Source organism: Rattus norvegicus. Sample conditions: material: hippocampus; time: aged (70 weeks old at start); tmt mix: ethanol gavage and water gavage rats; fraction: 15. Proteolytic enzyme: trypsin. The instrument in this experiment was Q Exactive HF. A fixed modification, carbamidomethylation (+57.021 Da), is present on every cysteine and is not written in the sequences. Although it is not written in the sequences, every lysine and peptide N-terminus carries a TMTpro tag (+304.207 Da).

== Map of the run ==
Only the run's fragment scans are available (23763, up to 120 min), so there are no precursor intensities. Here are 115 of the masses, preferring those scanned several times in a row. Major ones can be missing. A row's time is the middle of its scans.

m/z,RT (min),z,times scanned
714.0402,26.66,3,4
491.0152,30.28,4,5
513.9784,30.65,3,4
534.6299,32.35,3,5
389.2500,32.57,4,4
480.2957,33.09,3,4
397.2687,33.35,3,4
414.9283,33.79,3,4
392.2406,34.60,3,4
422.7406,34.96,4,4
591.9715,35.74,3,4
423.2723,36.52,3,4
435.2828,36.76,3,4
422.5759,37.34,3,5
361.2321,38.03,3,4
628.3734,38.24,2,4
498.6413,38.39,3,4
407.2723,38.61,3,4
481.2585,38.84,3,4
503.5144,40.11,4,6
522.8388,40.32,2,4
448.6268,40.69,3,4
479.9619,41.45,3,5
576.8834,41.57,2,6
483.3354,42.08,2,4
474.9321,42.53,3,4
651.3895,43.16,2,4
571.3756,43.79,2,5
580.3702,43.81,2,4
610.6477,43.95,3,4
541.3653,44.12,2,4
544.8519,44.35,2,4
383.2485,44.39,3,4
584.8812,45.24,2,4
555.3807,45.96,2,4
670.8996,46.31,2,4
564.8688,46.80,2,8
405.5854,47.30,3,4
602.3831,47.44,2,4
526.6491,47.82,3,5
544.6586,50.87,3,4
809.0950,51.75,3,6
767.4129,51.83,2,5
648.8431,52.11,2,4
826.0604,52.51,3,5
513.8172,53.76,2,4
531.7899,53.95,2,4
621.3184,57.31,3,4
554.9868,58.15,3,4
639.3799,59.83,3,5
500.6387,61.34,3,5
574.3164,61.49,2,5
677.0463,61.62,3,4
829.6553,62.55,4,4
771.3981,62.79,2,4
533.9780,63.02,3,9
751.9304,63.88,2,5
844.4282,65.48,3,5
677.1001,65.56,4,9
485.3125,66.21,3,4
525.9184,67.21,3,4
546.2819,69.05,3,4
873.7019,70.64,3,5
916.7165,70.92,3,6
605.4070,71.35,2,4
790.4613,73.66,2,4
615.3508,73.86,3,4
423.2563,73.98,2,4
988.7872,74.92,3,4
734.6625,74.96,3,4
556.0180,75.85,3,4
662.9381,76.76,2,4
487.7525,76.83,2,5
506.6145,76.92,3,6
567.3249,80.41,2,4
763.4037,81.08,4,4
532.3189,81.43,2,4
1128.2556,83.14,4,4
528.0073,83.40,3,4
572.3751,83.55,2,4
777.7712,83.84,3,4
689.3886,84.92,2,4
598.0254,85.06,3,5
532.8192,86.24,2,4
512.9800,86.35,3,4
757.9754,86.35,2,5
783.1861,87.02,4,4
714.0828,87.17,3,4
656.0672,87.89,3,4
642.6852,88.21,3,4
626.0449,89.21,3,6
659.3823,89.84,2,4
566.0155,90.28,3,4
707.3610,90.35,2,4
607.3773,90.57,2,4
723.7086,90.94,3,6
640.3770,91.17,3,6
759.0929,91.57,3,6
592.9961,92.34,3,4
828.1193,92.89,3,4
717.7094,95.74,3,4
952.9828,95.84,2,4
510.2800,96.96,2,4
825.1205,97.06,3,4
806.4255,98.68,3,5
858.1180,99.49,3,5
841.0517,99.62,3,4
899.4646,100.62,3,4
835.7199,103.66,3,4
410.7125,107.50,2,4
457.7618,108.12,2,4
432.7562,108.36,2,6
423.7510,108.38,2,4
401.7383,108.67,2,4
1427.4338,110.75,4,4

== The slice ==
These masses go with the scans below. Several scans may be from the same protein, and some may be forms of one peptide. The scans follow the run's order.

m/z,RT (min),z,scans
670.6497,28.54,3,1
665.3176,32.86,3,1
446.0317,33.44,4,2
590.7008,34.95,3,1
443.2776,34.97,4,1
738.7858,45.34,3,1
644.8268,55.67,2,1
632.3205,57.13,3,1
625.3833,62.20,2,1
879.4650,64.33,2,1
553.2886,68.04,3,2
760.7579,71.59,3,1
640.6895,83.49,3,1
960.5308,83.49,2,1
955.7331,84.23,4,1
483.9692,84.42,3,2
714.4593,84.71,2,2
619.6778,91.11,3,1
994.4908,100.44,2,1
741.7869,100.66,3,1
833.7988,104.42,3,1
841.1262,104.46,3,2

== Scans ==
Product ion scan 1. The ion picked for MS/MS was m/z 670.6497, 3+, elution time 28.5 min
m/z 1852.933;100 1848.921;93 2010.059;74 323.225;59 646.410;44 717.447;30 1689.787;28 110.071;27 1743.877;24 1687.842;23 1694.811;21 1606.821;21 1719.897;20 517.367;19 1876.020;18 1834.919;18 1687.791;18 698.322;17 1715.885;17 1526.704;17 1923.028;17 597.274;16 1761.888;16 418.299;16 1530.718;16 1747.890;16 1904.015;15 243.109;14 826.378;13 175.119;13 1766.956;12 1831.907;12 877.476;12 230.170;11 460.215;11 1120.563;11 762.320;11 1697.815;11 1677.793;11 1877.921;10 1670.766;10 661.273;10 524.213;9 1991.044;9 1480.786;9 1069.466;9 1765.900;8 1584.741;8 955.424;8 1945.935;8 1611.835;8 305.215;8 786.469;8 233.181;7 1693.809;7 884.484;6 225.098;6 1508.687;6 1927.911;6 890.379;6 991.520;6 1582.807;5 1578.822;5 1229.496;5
Ranking:
1) LVEACNEQTHSM(+15.99)DR: 0.99
Peak identities: 110.071 imm. H; 175.119 y1; 305.215 cleaved tag; 418.299 b1; 460.215 y4-CH4SO; 517.367 b2; 524.213 y4; 597.274 y5-CH4SO; 646.410 b3; 661.273 y5; 698.322 y6-CH4SO; 717.447 b4; 762.320 y6; 826.378 y7-CH4SO; 877.476 b5; 890.379 y7; 955.424 y8-CH4SO; 991.520 b6; 1069.466 y9-CH4SO; 1120.563 b7; 1229.496 y10-CH4SO

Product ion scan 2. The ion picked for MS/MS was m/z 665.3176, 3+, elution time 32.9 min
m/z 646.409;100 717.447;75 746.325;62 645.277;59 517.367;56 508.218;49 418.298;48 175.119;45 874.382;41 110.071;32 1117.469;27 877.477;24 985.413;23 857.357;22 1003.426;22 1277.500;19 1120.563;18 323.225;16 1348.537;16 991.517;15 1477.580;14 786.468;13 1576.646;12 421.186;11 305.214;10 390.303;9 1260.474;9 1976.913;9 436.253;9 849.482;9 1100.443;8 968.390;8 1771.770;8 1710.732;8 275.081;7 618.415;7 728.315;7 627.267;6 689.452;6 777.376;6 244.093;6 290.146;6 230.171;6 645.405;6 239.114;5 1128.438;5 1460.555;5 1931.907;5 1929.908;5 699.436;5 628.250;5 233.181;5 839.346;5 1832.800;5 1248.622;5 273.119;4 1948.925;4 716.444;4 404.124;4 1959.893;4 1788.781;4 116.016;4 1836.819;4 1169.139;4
Compared with scan 1, this peptide measures about 16.00 Da lighter. Recurring here: scan 1's b1, b2, b3, b4, b5, b6, b7 and y1. Shifted by that mass: scan 1's y4 to 508.218, y5 to 645.277, y6 to 746.325, y7 to 874.382.
Ranking:
1) LVEACNEQTHSMDR: 0.99
Peak identities: 110.071 imm. H; 175.119 y1; 239.114 internal-TH; 244.093 internal-NE; 273.119 y2-NH3; 275.081 internal-CN; 290.146 y2; 305.214 cleaved tag; 390.303 a1; 404.124 internal-CNE; 418.298 b1; 421.186 y3; 508.218 y4; 517.367 b2; 618.415 a3; 627.267 y5-H2O; 628.250 y5-NH3; 645.277 y5; 646.409 b3; 689.452 a4; 699.436 b4-H2O; 717.447 b4; 728.315 y6-H2O; 746.325 y6; 849.482 a5; 857.357 y7-NH3; 874.382 y7; 877.477 b5; 985.413 y8-H2O; 991.517 b6; 1003.426 y8; 1100.443 y9-NH3; 1117.469 y9; 1120.563 b7; 1248.622 b8; 1260.474 y10-NH3; 1277.500 y10; 1348.537 y11; 1460.555 y12-NH3; 1477.580 y12; 1576.646 y13

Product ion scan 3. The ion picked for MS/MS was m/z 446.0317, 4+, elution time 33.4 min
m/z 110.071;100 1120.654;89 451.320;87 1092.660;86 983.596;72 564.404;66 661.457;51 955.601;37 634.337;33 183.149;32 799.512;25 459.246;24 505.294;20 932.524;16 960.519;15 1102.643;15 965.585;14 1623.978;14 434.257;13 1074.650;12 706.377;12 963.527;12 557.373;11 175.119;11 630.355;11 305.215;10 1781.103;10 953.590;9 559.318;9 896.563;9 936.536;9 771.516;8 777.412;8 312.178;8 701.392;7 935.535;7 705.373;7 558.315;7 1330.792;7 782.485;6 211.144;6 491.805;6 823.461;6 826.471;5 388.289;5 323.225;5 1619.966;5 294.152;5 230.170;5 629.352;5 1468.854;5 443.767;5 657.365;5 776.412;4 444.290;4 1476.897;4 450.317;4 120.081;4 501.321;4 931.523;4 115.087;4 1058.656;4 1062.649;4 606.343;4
Ranking:
1) RIPQPSHPLK: 0.99
Peak identities: 110.071 imm. H; 183.149 internal-IP-CO; 211.144 internal-IP; 305.215 cleaved tag; 451.320 y1; 491.805 y6 2+; 557.373 b2-NH3; 564.404 y2; 661.457 y3; 771.516 a4; 782.485 b4-NH3; 799.512 b4; 896.563 b5; 955.601 a6; 965.585 b6-H2O; 983.596 b6; 1092.660 a7; 1102.643 b7-H2O; 1120.654 b7; 1330.792 b9; 1781.103 parent
Apparently also in the isolation window: EAEAAVFHR, 3+, precursor 445.24. Ions: 175.119 y1; 312.178 y2; 459.246 y3; 505.294 b2; 558.315 y4; 629.352 y5; 634.337 b3; 705.373 b4; 776.412 b5

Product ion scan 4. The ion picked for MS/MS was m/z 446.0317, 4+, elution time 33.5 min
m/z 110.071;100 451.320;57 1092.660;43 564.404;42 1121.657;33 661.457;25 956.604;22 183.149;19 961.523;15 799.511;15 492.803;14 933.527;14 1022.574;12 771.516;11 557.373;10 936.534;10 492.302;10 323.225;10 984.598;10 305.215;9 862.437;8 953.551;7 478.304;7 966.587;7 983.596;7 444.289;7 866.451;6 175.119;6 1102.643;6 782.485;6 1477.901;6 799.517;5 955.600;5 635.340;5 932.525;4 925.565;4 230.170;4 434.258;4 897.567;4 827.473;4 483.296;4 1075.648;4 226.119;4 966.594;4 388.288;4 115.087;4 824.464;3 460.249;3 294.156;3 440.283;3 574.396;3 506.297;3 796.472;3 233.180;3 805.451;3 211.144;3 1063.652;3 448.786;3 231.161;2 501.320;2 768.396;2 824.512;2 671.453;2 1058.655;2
Same precursor as scan 3 and at about the same time. Recurring here: that scan's b4, b6, y1, y2 and y3.
Ranking:
1) RIPQPSHPLK: 0.99
Peak identities: 110.071 imm. H; 183.149 internal-IP-CO; 211.144 internal-IP; 226.119 internal-PQ; 231.161 b1 2+; 305.215 cleaved tag; 448.786 b5 2+; 451.320 y1; 483.296 b6-H2O 2+; 492.302 b6 2+; 557.373 b2-NH3; 564.404 y2; 574.396 b2; 661.457 y3; 671.453 b3; 771.516 a4; 782.485 b4-NH3; 799.511 b4; 955.600 a6; 983.596 b6; 1102.643 b7-H2O

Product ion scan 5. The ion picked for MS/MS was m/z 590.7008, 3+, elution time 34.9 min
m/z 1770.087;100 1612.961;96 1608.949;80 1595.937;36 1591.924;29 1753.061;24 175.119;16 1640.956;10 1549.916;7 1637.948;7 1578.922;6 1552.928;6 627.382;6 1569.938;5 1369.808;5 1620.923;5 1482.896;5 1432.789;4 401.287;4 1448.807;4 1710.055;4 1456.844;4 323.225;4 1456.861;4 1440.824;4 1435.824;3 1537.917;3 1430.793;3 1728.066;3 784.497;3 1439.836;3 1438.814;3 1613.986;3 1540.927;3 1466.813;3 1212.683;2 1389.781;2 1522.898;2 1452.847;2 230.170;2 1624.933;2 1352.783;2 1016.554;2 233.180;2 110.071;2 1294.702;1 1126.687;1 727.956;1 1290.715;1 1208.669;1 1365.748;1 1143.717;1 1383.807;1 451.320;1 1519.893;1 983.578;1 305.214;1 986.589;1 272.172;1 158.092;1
Ranking:
1) KSYRPELIR: 0.90
Peak identities: 158.092 y1-NH3; 175.119 y1; 305.214 cleaved tag; 401.287 y3; 627.382 y5; 1016.554 y8-NH3; 1126.687 b4-NH3; 1143.717 b4; 1352.783 b6-NH3; 1369.808 b6; 1482.896 b7; 1770.087 parent

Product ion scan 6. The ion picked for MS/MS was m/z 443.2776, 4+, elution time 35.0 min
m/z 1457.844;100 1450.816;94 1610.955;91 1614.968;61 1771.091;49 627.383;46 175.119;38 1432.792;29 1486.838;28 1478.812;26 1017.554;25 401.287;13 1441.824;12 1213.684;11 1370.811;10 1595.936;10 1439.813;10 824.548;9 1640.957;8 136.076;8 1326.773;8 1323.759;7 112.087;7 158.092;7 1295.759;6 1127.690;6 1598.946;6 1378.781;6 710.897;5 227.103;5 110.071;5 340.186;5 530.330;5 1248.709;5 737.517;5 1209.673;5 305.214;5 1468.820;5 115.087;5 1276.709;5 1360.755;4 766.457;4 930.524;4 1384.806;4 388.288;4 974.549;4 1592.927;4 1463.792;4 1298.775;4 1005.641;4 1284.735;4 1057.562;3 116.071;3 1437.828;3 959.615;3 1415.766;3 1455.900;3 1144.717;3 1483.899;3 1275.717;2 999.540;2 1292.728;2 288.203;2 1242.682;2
Same neutral mass as scan 5, at another charge and at about the same time. Shared peaks include scan 5's y1, y3 and y5.
Ranking:
1) KSYRPELIR: 0.99
Peak identities: 112.087 imm. R-NH3; 136.076 imm. Y; 158.092 y1-NH3; 175.119 y1; 288.203 y2; 305.214 cleaved tag; 401.287 y3; 530.330 y4; 627.383 y5; 737.517 b1; 766.457 y6-NH3; 824.548 b2; 959.615 a3

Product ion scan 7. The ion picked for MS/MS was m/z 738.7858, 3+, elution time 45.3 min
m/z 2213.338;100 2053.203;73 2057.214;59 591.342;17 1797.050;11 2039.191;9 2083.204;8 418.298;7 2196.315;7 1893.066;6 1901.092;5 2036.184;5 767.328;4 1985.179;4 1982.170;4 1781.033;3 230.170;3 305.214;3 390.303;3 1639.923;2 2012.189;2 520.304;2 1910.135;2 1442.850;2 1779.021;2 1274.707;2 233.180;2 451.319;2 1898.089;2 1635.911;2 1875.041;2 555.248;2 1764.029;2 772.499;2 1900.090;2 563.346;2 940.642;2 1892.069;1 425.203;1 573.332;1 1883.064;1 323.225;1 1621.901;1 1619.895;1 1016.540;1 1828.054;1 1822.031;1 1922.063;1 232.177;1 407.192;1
Ranking:
1) IPTRPFEEGKK: 0.90
Peak identities: 305.214 cleaved tag; 390.303 a1; 418.298 b1; 451.319 y1; 573.332 b7 2+; 772.499 b4; 940.642 y3; 1274.707 b8; 1442.850 y7; 1764.029 b10; 1797.050 y10

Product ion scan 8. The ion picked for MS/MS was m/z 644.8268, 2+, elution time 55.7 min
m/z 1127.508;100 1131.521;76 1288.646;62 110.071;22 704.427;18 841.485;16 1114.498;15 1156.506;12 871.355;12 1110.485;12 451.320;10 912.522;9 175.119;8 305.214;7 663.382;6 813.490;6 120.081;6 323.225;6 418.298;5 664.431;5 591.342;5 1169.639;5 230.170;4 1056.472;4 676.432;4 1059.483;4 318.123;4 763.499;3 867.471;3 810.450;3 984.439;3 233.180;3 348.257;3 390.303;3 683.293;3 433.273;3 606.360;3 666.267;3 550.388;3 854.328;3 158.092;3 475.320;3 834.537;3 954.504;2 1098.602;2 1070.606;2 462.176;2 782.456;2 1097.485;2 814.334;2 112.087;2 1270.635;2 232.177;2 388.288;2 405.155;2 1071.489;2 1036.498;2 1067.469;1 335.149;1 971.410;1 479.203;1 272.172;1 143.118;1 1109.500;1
Ranking:
1) LGMGFGSCR: 0.90
Peak identities: 112.087 imm. R-NH3; 120.081 imm. F; 158.092 y1-NH3; 175.119 y1; 305.214 cleaved tag; 318.123 y2-NH3; 335.149 y2; 390.303 a1; 405.155 y3-NH3; 418.298 b1; 462.176 y4-NH3; 475.320 b2; 479.203 y4; 606.360 b3; 663.382 b4; 666.267 y6-NH3; 683.293 y6; 782.456 a5; 810.450 b5; 814.334 y7; 854.328 y8-NH3; 867.471 b6; 871.355 y8; 954.504 b7; 1288.646 parent

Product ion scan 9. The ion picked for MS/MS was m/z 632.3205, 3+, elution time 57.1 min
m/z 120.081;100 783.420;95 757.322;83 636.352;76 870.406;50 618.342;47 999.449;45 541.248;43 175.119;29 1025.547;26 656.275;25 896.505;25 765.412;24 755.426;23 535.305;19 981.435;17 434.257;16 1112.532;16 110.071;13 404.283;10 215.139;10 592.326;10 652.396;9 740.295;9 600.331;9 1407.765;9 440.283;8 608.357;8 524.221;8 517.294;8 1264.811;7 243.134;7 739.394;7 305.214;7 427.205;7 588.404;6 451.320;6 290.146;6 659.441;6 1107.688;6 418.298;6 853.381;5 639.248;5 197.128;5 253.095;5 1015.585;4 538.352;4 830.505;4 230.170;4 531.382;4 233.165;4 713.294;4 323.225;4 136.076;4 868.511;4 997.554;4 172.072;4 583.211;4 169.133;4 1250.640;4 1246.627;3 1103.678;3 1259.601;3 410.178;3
Ranking:
1) ETTFLEITDNHDR: 0.99
Peak identities: 110.071 imm. H; 120.081 imm. F; 175.119 y1; 197.128 internal-IT-H2O; 215.139 internal-IT; 243.134 internal-LE; 253.095 internal-HD; 290.146 y2; 305.214 cleaved tag; 410.178 y3-NH3; 427.205 y3; 434.257 b1; 517.294 b2-H2O; 524.221 y4-NH3; 535.305 b2; 541.248 y4; 608.357 a3; 618.342 b3-H2O; 636.352 b3; 639.248 y5-NH3; 656.275 y5; 740.295 y6-NH3; 755.426 a4; 757.322 y6; 765.412 b4-H2O; 783.420 b4; 853.381 y7-NH3; 868.511 a5; 870.406 y7; 896.505 b5; 981.435 y8-H2O; 997.554 a6; 999.449 y8; 1025.547 b6; 1112.532 y9; 1259.601 y10

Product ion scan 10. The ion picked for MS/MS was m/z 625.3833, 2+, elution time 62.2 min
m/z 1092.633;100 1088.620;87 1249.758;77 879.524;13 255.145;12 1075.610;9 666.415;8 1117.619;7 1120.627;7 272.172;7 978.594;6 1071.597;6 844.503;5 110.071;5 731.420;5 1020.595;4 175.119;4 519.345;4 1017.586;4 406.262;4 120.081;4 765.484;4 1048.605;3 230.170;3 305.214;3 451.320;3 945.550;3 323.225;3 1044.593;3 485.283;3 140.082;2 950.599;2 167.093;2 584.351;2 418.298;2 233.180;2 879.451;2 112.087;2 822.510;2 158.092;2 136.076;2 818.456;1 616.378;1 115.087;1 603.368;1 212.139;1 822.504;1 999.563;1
Ranking:
1) TIFVGGVPR: 0.99
Peak identities: 112.087 imm. R-NH3; 120.081 imm. F; 158.092 y1-NH3; 175.119 y1; 255.145 y2-NH3; 272.172 y2; 305.214 cleaved tag; 406.262 b1; 485.283 y5; 519.345 b2; 584.351 y6; 616.378 parent-H2O 2+; 666.415 b3; 731.420 y7; 765.484 b4; 822.504 b5; 844.503 y8; 879.524 b6; 950.599 a7; 978.594 b7; 1249.758 parent

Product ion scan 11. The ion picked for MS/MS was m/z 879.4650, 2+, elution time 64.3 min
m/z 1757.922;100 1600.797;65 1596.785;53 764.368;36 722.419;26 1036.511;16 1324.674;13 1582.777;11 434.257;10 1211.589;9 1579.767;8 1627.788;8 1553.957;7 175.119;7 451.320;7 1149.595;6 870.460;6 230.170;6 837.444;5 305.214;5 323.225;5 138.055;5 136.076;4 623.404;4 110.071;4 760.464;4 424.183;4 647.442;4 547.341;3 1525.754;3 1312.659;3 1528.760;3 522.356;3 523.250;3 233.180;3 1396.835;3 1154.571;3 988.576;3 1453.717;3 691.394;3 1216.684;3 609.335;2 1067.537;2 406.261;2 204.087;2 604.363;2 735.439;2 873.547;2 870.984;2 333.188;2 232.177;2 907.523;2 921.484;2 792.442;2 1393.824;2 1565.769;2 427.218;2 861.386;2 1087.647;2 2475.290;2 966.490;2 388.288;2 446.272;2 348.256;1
Ranking:
1) ELGSTEDIYLASR: 0.99
Peak identities: 136.076 imm. Y; 175.119 y1; 305.214 cleaved tag; 333.188 y3; 406.261 a1; 434.257 b1; 446.272 y4; 547.341 b2; 604.363 b3; 609.335 y5; 691.394 b4; 722.419 y6; 792.442 b5; 837.444 y7; 870.460 parent-H2O 2+; 921.484 b6; 966.490 y8; 1036.511 b7; 1067.537 y9; 1149.595 b8; 1154.571 y10; 1211.589 y11; 1312.659 b9; 1324.674 y12; 1757.922 parent

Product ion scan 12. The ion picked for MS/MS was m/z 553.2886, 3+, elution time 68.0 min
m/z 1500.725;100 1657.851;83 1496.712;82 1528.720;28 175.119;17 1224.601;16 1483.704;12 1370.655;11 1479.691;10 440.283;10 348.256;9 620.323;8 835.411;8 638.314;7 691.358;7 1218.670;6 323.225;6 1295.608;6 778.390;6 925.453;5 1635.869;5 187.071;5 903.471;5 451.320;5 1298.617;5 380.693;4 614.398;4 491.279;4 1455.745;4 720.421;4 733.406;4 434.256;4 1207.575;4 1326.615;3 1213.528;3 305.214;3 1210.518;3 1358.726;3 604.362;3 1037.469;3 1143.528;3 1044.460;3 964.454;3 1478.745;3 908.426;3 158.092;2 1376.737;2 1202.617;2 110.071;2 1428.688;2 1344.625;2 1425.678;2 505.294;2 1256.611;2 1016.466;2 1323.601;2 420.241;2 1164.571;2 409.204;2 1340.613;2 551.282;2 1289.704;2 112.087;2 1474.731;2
Ranking:
1) EGIECEVINLR with a sodium ion in place of a proton (+21.982 Da); the site is not settled: 0.90
Peak identities: 112.087 imm. R-NH3; 158.092 y1-NH3; 175.119 y1; 305.214 cleaved tag; 434.256 b1; 491.279 b2; 604.362 b3; 614.398 y5; 733.406 b4; 908.426 y7-NH3; 925.453 y7; 1016.466 a6; 1037.469 y8-NH3; 1044.460 b6; 1143.528 b7; 1207.575 y10-NH3; 1224.601 y10; 1256.611 b8; 1370.655 b9; 1657.851 parent

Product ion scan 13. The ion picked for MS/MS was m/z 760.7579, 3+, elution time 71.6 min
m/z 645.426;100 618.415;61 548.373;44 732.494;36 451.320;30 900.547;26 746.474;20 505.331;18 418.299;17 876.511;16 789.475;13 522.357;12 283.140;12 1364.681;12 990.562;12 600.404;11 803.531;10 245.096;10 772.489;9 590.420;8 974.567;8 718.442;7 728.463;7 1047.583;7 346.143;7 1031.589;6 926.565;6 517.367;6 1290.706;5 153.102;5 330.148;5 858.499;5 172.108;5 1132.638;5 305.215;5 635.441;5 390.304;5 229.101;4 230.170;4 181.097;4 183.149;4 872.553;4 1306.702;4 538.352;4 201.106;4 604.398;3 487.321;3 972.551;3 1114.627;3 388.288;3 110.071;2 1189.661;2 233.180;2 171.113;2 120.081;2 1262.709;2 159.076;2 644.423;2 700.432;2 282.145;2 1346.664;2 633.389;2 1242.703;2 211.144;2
Ranking:
1) ISLPGQMTGTPM(+15.99)TPPK: 0.98
Peak identities: 159.076 internal-TG; 183.149 internal-LP-CO; 211.144 internal-LP; 245.096 internal-PM(+15.99); 283.140 internal-PGQ; 305.215 cleaved tag; 346.143 internal-TPM(+15.99); 390.304 a1; 418.299 b1; 451.320 y1; 487.321 b2-H2O; 505.331 b2; 548.373 y2; 590.420 a3; 600.404 b3-H2O; 618.415 b3; 645.426 y3; 728.463 y4-H2O; 746.474 y4; 772.489 b5; 872.553 a6; 900.547 b6; 926.565 y6-CH4SO; 972.551 y6-H2O; 990.562 y6; 1031.589 b7; 1114.627 b8-H2O; 1132.638 b8; 1189.661 b9; 1262.709 a10; 1290.706 b10

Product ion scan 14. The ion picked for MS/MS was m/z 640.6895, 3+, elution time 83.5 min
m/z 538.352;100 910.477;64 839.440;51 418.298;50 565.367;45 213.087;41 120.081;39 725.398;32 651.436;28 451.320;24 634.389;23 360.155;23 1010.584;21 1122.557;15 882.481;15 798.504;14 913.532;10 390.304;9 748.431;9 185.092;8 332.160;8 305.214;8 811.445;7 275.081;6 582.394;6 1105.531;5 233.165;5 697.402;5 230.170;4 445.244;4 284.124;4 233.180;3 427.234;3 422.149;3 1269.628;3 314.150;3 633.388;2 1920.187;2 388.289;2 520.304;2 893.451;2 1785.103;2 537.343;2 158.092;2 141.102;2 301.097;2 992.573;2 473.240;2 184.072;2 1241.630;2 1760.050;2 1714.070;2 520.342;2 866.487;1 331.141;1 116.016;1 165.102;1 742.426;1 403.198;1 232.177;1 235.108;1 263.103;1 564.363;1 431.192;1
Ranking:
1) IFCNAPDFISK: 0.99
Peak identities: 120.081 imm. F; 185.092 internal-PD-CO; 213.087 internal-PD; 235.108 internal-DF-CO; 263.103 internal-DF; 275.081 internal-CN; 284.124 internal-APD; 305.214 cleaved tag; 360.155 internal-PDF; 390.304 a1; 418.298 b1; 422.149 internal-FCN; 431.192 internal-APDF; 451.320 y1; 473.240 internal-PDFI; 520.342 y2-H2O; 538.352 y2; 565.367 b2; 651.436 y3; 697.402 a3; 725.398 b3; 798.504 y4; 811.445 a4; 839.440 b4; 882.481 a5; 893.451 b5-NH3; 910.477 b5; 913.532 y5; 992.573 y6-H2O; 1010.584 y6; 1105.531 b7-NH3; 1122.557 b7; 1241.630 a8; 1269.628 b8

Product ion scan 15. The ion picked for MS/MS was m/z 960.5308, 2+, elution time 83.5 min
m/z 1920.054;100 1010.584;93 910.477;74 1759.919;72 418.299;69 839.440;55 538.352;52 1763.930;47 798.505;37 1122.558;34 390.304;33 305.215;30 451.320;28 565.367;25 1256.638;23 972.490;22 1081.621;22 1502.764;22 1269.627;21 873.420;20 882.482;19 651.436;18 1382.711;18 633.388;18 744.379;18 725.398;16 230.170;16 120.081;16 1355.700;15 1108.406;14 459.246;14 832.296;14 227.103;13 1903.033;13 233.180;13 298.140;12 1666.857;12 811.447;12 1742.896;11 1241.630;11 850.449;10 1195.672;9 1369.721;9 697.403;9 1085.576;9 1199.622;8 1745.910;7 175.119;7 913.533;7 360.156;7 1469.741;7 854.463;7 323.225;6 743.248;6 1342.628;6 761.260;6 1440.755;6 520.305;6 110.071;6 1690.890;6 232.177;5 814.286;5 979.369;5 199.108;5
Same neutral mass as scan 14, in a different charge state and at about the same time. Shared peaks include that scan's b7, b8, y1, y2, y3, y4, y5 and y6.
Ranking:
1) IFCNAPDFISK: 0.99
Peak identities: 120.081 imm. F; 305.215 cleaved tag; 360.156 internal-PDF; 390.304 a1; 418.299 b1; 451.320 y1; 538.352 y2; 565.367 b2; 651.436 y3; 697.403 a3; 725.398 b3; 798.505 y4; 811.447 a4; 839.440 b4; 882.482 a5; 910.477 b5; 913.533 y5; 1010.584 y6; 1081.621 y7; 1122.558 b7; 1195.672 y8; 1241.630 a8; 1269.627 b8; 1355.700 y9; 1382.711 b9; 1469.741 b10; 1502.764 y10; 1920.054 parent

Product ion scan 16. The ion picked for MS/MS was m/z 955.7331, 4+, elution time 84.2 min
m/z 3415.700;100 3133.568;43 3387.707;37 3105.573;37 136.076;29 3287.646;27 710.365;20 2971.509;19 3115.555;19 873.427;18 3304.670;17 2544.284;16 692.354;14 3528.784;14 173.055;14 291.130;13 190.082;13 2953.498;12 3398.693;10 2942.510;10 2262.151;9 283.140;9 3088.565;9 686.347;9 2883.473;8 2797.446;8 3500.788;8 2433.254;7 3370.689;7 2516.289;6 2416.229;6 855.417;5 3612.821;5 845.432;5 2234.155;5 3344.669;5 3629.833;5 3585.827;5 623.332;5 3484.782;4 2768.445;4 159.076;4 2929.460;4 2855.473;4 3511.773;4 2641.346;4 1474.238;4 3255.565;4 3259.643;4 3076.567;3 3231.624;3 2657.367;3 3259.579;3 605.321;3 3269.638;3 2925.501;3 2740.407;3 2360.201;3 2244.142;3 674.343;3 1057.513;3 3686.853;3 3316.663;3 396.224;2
Ranking: none found

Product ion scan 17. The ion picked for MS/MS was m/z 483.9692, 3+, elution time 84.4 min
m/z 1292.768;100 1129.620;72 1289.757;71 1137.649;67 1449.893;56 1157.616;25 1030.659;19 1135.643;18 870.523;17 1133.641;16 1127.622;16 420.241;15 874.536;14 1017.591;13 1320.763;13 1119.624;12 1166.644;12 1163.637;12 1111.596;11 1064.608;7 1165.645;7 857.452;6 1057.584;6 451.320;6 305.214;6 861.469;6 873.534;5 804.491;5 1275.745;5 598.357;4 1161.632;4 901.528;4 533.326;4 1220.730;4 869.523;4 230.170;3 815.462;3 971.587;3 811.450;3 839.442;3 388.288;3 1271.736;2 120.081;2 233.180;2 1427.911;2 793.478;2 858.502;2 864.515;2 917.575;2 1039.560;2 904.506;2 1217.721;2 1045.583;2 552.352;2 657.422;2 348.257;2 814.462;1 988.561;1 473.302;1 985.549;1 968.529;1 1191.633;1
Ranking: none found

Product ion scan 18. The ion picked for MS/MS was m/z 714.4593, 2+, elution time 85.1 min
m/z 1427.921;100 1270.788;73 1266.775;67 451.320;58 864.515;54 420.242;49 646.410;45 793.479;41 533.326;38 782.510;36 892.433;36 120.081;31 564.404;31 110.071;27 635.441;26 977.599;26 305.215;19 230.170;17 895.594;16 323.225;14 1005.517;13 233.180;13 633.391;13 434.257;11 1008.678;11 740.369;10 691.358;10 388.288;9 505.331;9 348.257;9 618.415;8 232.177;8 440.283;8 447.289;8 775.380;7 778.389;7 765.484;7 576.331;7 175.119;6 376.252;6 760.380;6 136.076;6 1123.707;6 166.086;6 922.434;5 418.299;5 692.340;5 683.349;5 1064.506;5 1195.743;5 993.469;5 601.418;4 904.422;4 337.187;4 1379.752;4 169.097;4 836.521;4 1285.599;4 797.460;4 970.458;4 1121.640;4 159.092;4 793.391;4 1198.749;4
Ranking:
1) DIIFAIK: 0.90
2) DLIFALK: 0.10
Leucine and isoleucine cannot be told apart here.
Peak identities for the leading candidate: 120.081 imm. F; 305.215 cleaved tag; 420.242 b1; 451.320 y1; 505.331 a2; 533.326 b2; 564.404 y2; 618.415 a3; 635.441 y3; 646.410 b3; 765.484 y4-NH3; 782.510 y4; 793.479 b4; 836.521 a5; 864.515 b5; 895.594 y5; 977.599 b6; 1008.678 y6; 1427.921 parent

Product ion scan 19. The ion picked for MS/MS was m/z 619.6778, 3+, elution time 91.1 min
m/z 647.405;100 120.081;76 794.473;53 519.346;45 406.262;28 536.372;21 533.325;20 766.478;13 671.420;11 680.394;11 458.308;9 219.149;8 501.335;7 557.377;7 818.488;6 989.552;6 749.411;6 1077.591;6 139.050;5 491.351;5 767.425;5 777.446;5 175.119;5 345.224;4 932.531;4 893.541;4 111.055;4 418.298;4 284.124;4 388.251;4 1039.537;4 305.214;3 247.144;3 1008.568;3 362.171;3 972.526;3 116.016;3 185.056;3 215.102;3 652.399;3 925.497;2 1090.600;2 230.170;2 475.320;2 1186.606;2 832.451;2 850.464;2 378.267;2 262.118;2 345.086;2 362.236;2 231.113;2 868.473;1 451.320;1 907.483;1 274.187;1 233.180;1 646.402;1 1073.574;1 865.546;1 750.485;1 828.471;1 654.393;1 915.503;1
Ranking:
1) LDFSTGNFNVLAVR: 0.99
Peak identities: 120.081 imm. F; 175.119 y1; 274.187 y2; 305.214 cleaved tag; 345.224 y3; 418.298 b1; 458.308 y4; 533.325 b2; 557.377 y5; 652.399 a3; 654.393 y6-NH3; 671.420 y6; 680.394 b3; 749.411 b4-H2O; 767.425 b4; 818.488 y7; 850.464 b5-H2O; 868.473 b5; 907.483 b6-H2O; 915.503 y8-NH3; 925.497 b6; 932.531 y8; 972.526 y9-NH3; 989.552 y9; 1039.537 b7; 1073.574 y10-NH3; 1090.600 y10; 1186.606 b8

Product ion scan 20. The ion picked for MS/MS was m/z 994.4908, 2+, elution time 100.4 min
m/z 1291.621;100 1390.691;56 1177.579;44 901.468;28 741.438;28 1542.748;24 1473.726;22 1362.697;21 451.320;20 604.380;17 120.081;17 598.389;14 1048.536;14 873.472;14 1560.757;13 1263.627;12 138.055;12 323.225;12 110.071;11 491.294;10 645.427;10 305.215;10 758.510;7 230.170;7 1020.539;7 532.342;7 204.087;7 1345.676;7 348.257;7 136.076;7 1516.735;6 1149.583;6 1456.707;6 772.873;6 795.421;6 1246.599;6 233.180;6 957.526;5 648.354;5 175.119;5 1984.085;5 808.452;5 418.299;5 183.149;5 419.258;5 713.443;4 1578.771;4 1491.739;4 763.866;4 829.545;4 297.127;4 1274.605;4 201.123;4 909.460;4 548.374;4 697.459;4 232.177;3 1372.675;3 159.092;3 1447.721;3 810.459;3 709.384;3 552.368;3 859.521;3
Ranking:
1) WIHCFENVTSIMF: 0.99
Peak identities: 110.071 imm. H; 120.081 imm. F; 159.092 imm. W; 201.123 internal-VT; 297.127 y2; 305.215 cleaved tag; 491.294 b1; 604.380 b2; 713.443 a3; 741.438 b3; 873.472 a4; 901.468 b4; 1020.539 a5; 1048.536 b5; 1149.583 a6; 1177.579 b6; 1263.627 a7; 1274.605 b7-NH3; 1291.621 b7; 1362.697 a8; 1372.675 b8-H2O; 1390.691 b8; 1473.726 b9-H2O; 1491.739 b9; 1560.757 b10-H2O; 1578.771 b10

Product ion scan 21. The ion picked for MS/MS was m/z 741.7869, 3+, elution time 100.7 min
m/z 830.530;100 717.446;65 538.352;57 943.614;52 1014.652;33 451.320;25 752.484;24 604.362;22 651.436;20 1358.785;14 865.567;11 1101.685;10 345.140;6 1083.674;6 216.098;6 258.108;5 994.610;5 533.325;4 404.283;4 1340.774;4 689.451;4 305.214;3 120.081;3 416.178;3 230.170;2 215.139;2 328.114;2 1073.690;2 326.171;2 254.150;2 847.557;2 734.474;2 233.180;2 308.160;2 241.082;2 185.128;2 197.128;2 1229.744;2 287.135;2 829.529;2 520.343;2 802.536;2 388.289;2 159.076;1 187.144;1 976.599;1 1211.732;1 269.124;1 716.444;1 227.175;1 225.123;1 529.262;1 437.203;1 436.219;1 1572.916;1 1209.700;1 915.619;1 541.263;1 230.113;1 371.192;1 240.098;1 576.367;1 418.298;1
Ranking:
1) VEAILLASQELTLSK: 0.99
Peak identities: 159.076 internal-AS; 185.128 internal-AI; 187.144 internal-LT-CO; 197.128 internal-LT-H2O; 215.139 internal-LT; 216.098 internal-SQ; 227.175 internal-IL; 230.113 internal-QE-CO; 240.098 internal-QE-H2O; 258.108 internal-QE; 269.124 internal-ASQ-H2O; 287.135 internal-ASQ; 305.214 cleaved tag; 345.140 internal-SQE; 371.192 internal-QEL; 404.283 b1; 416.178 internal-ASQE; 451.320 y1; 520.343 y2-H2O; 533.325 b2; 538.352 y2; 576.367 a3; 604.362 b3; 651.436 y3; 689.451 a4; 717.446 b4; 734.474 y4-H2O; 752.484 y4; 802.536 a5; 830.530 b5; 847.557 y5-H2O; 865.567 y5; 915.619 a6; 943.614 b6; 976.599 y6-H2O; 994.610 y6; 1014.652 b7; 1073.690 a8; 1083.674 b8-H2O; 1101.685 b8; 1209.700 y8; 1211.732 b9-H2O; 1229.744 b9; 1340.774 b10-H2O; 1358.785 b10; 1572.916 b12

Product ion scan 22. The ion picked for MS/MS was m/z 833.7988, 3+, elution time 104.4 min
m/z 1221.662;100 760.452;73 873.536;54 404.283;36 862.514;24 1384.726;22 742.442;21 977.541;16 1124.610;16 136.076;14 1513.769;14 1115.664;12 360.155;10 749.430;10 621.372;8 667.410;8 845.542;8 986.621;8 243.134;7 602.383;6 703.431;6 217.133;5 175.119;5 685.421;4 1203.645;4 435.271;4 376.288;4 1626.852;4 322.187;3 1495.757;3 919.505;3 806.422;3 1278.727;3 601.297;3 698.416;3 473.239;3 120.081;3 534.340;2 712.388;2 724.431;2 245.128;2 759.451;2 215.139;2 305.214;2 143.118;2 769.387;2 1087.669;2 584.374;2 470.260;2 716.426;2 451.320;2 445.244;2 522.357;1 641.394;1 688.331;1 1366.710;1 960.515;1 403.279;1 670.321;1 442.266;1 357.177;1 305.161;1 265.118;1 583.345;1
Ranking:
1) VPTTGIIEYPFDLQSVIFR: 0.99
Peak identities: 120.081 imm. F; 136.076 imm. Y; 175.119 y1; 215.139 internal-IE-CO; 217.133 internal-PF-CO; 243.134 internal-IE; 245.128 internal-PF; 305.161 y2-NH3; 305.214 cleaved tag; 322.187 y2; 357.177 internal-DLQ; 360.155 internal-PFD; 376.288 a1; 404.283 b1; 435.271 y3; 470.260 internal-PTTGI; 473.239 internal-PFDL; 534.340 y4; 583.345 internal-PTTGII; 584.374 b3-H2O; 601.297 internal-PFDLQ; 602.383 b3; 621.372 y5; 685.421 b4-H2O; 688.331 internal-PFDLQS; 703.431 b4; 742.442 b5-H2O; 749.430 y6; 760.452 b5; 845.542 a6; 862.514 y7; 873.536 b6; 960.515 y8-NH3; 977.541 y8; 986.621 b7; 1087.669 a8; 1115.664 b8; 1124.610 y9; 1203.645 y10-H2O; 1221.662 y10; 1278.727 b9; 1366.710 y11-H2O; 1384.726 y11; 1495.757 y12-H2O; 1513.769 y12; 1626.852 y13

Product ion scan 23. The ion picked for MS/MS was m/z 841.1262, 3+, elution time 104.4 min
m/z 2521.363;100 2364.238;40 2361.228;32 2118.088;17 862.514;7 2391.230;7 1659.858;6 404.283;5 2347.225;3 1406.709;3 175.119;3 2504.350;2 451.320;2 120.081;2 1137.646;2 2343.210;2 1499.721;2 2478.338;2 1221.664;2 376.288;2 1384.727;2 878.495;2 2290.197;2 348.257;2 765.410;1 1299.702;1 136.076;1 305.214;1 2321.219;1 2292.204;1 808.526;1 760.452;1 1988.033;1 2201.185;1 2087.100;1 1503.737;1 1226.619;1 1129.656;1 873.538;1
Compared with scan 22, the neutral mass is about 21.98 Da heavier. Shared peaks include scan 22's b1, b5, b6, y1, y7, y10 and y11. Moved by the same mass: that scan's b8 to 1137.646.
Ranking:
1) VPTTGIIEYPFDLQSVIFR with a sodium ion in place of a proton (+21.982 Da) (unlocalised): 0.90
Peak identities: 120.081 imm. F; 136.076 imm. Y; 175.119 y1; 305.214 cleaved tag; 376.288 a1; 404.283 b1; 760.452 b5; 862.514 y7; 873.538 b6; 1137.646 b8; 1221.664 y10; 1384.727 y11; 1659.858 b12; 1988.033 b15; 2087.100 b16; 2118.088 y18; 2521.363 parent

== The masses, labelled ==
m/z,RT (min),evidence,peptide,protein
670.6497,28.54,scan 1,LVEACNEQTHSM(+15.99)DR,Mtmr9
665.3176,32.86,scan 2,LVEACNEQTHSMDR,Mtmr9
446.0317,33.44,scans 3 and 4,RIPQPSHPLK,Daam2
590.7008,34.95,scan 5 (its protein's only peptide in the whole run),KSYRPELIR,Dtd1 (rests on one peptide)
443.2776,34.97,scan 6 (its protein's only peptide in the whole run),KSYRPELIR,Dtd1 (rests on one peptide)
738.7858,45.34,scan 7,IPTRPFEEGKK,Gorasp2
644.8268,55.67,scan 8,LGMGFGSCR,Arfgap3
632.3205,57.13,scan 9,ETTFLEITDNHDR,Kctd4
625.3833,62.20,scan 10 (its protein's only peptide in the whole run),TIFVGGVPR,Cpeb3 (rests on one peptide)
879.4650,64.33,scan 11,ELGSTEDIYLASR,Daam2
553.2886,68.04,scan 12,EGIECEVINLR with a sodium ion in place of a proton (+21.982 Da) (unlocalised),Pdhb
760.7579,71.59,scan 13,ISLPGQMTGTPM(+15.99)TPPK,Gorasp2
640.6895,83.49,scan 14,IFCNAPDFISK,Kctd4
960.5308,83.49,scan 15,IFCNAPDFISK,Kctd4
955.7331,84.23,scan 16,unassigned,-
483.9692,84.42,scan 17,unassigned,-
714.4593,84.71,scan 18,DIIFAIK,Pdhb
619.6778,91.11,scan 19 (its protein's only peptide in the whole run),LDFSTGNFNVLAVR,Tram1 (rests on one peptide)
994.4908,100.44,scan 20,WIHCFENVTSIMF,Gnaq (or a close relative)
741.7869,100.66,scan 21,VEAILLASQELTLSK,Daam2
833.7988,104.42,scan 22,VPTTGIIEYPFDLQSVIFR,Gnaq
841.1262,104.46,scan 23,"VPTTGIIEYPFDLQSVIFR and a sodium ion in place of a proton (+21.982 Da), position not fixed by the fragments",Gnaq

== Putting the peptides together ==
- Scans 3, 4, 11 and 21: 3 peptides of Dishevelled associated activator of morphogenesis 2 (Daam2, A0A0G2K988). These scans cover residues 597-606, 701-713 and 827-841 of its 1115 residues.
- Scans 7 and 13: 2 peptides of Golgi reassembly stacking protein 2 (Gorasp2, A0A8I6A616). These scans cover residues 202-228 of its 454 residues.
- Scans 9, 14 and 15: 2 peptides of Potassium channel tetramerization domain containing 4 (Kctd4, D3ZXL9). These scans cover residues 139-151 and 157-167 of its 259 residues.
- Scans 12 and 18: 2 peptides of Pyruvate dehydrogenase E1 component subunit beta, mitochondrial (Pdhb, P49432). These scans cover residues 259-269 and 348-354 of its 359 residues.
- Scans 20, 22 and 23: 2 peptides of Guanine nucleotide-binding protein G(q) subunit alpha (Gnaq, P82471). These scans cover residues 184-202 and 216-228 of its 359 residues. 1 of the peptides could also come from a close relative.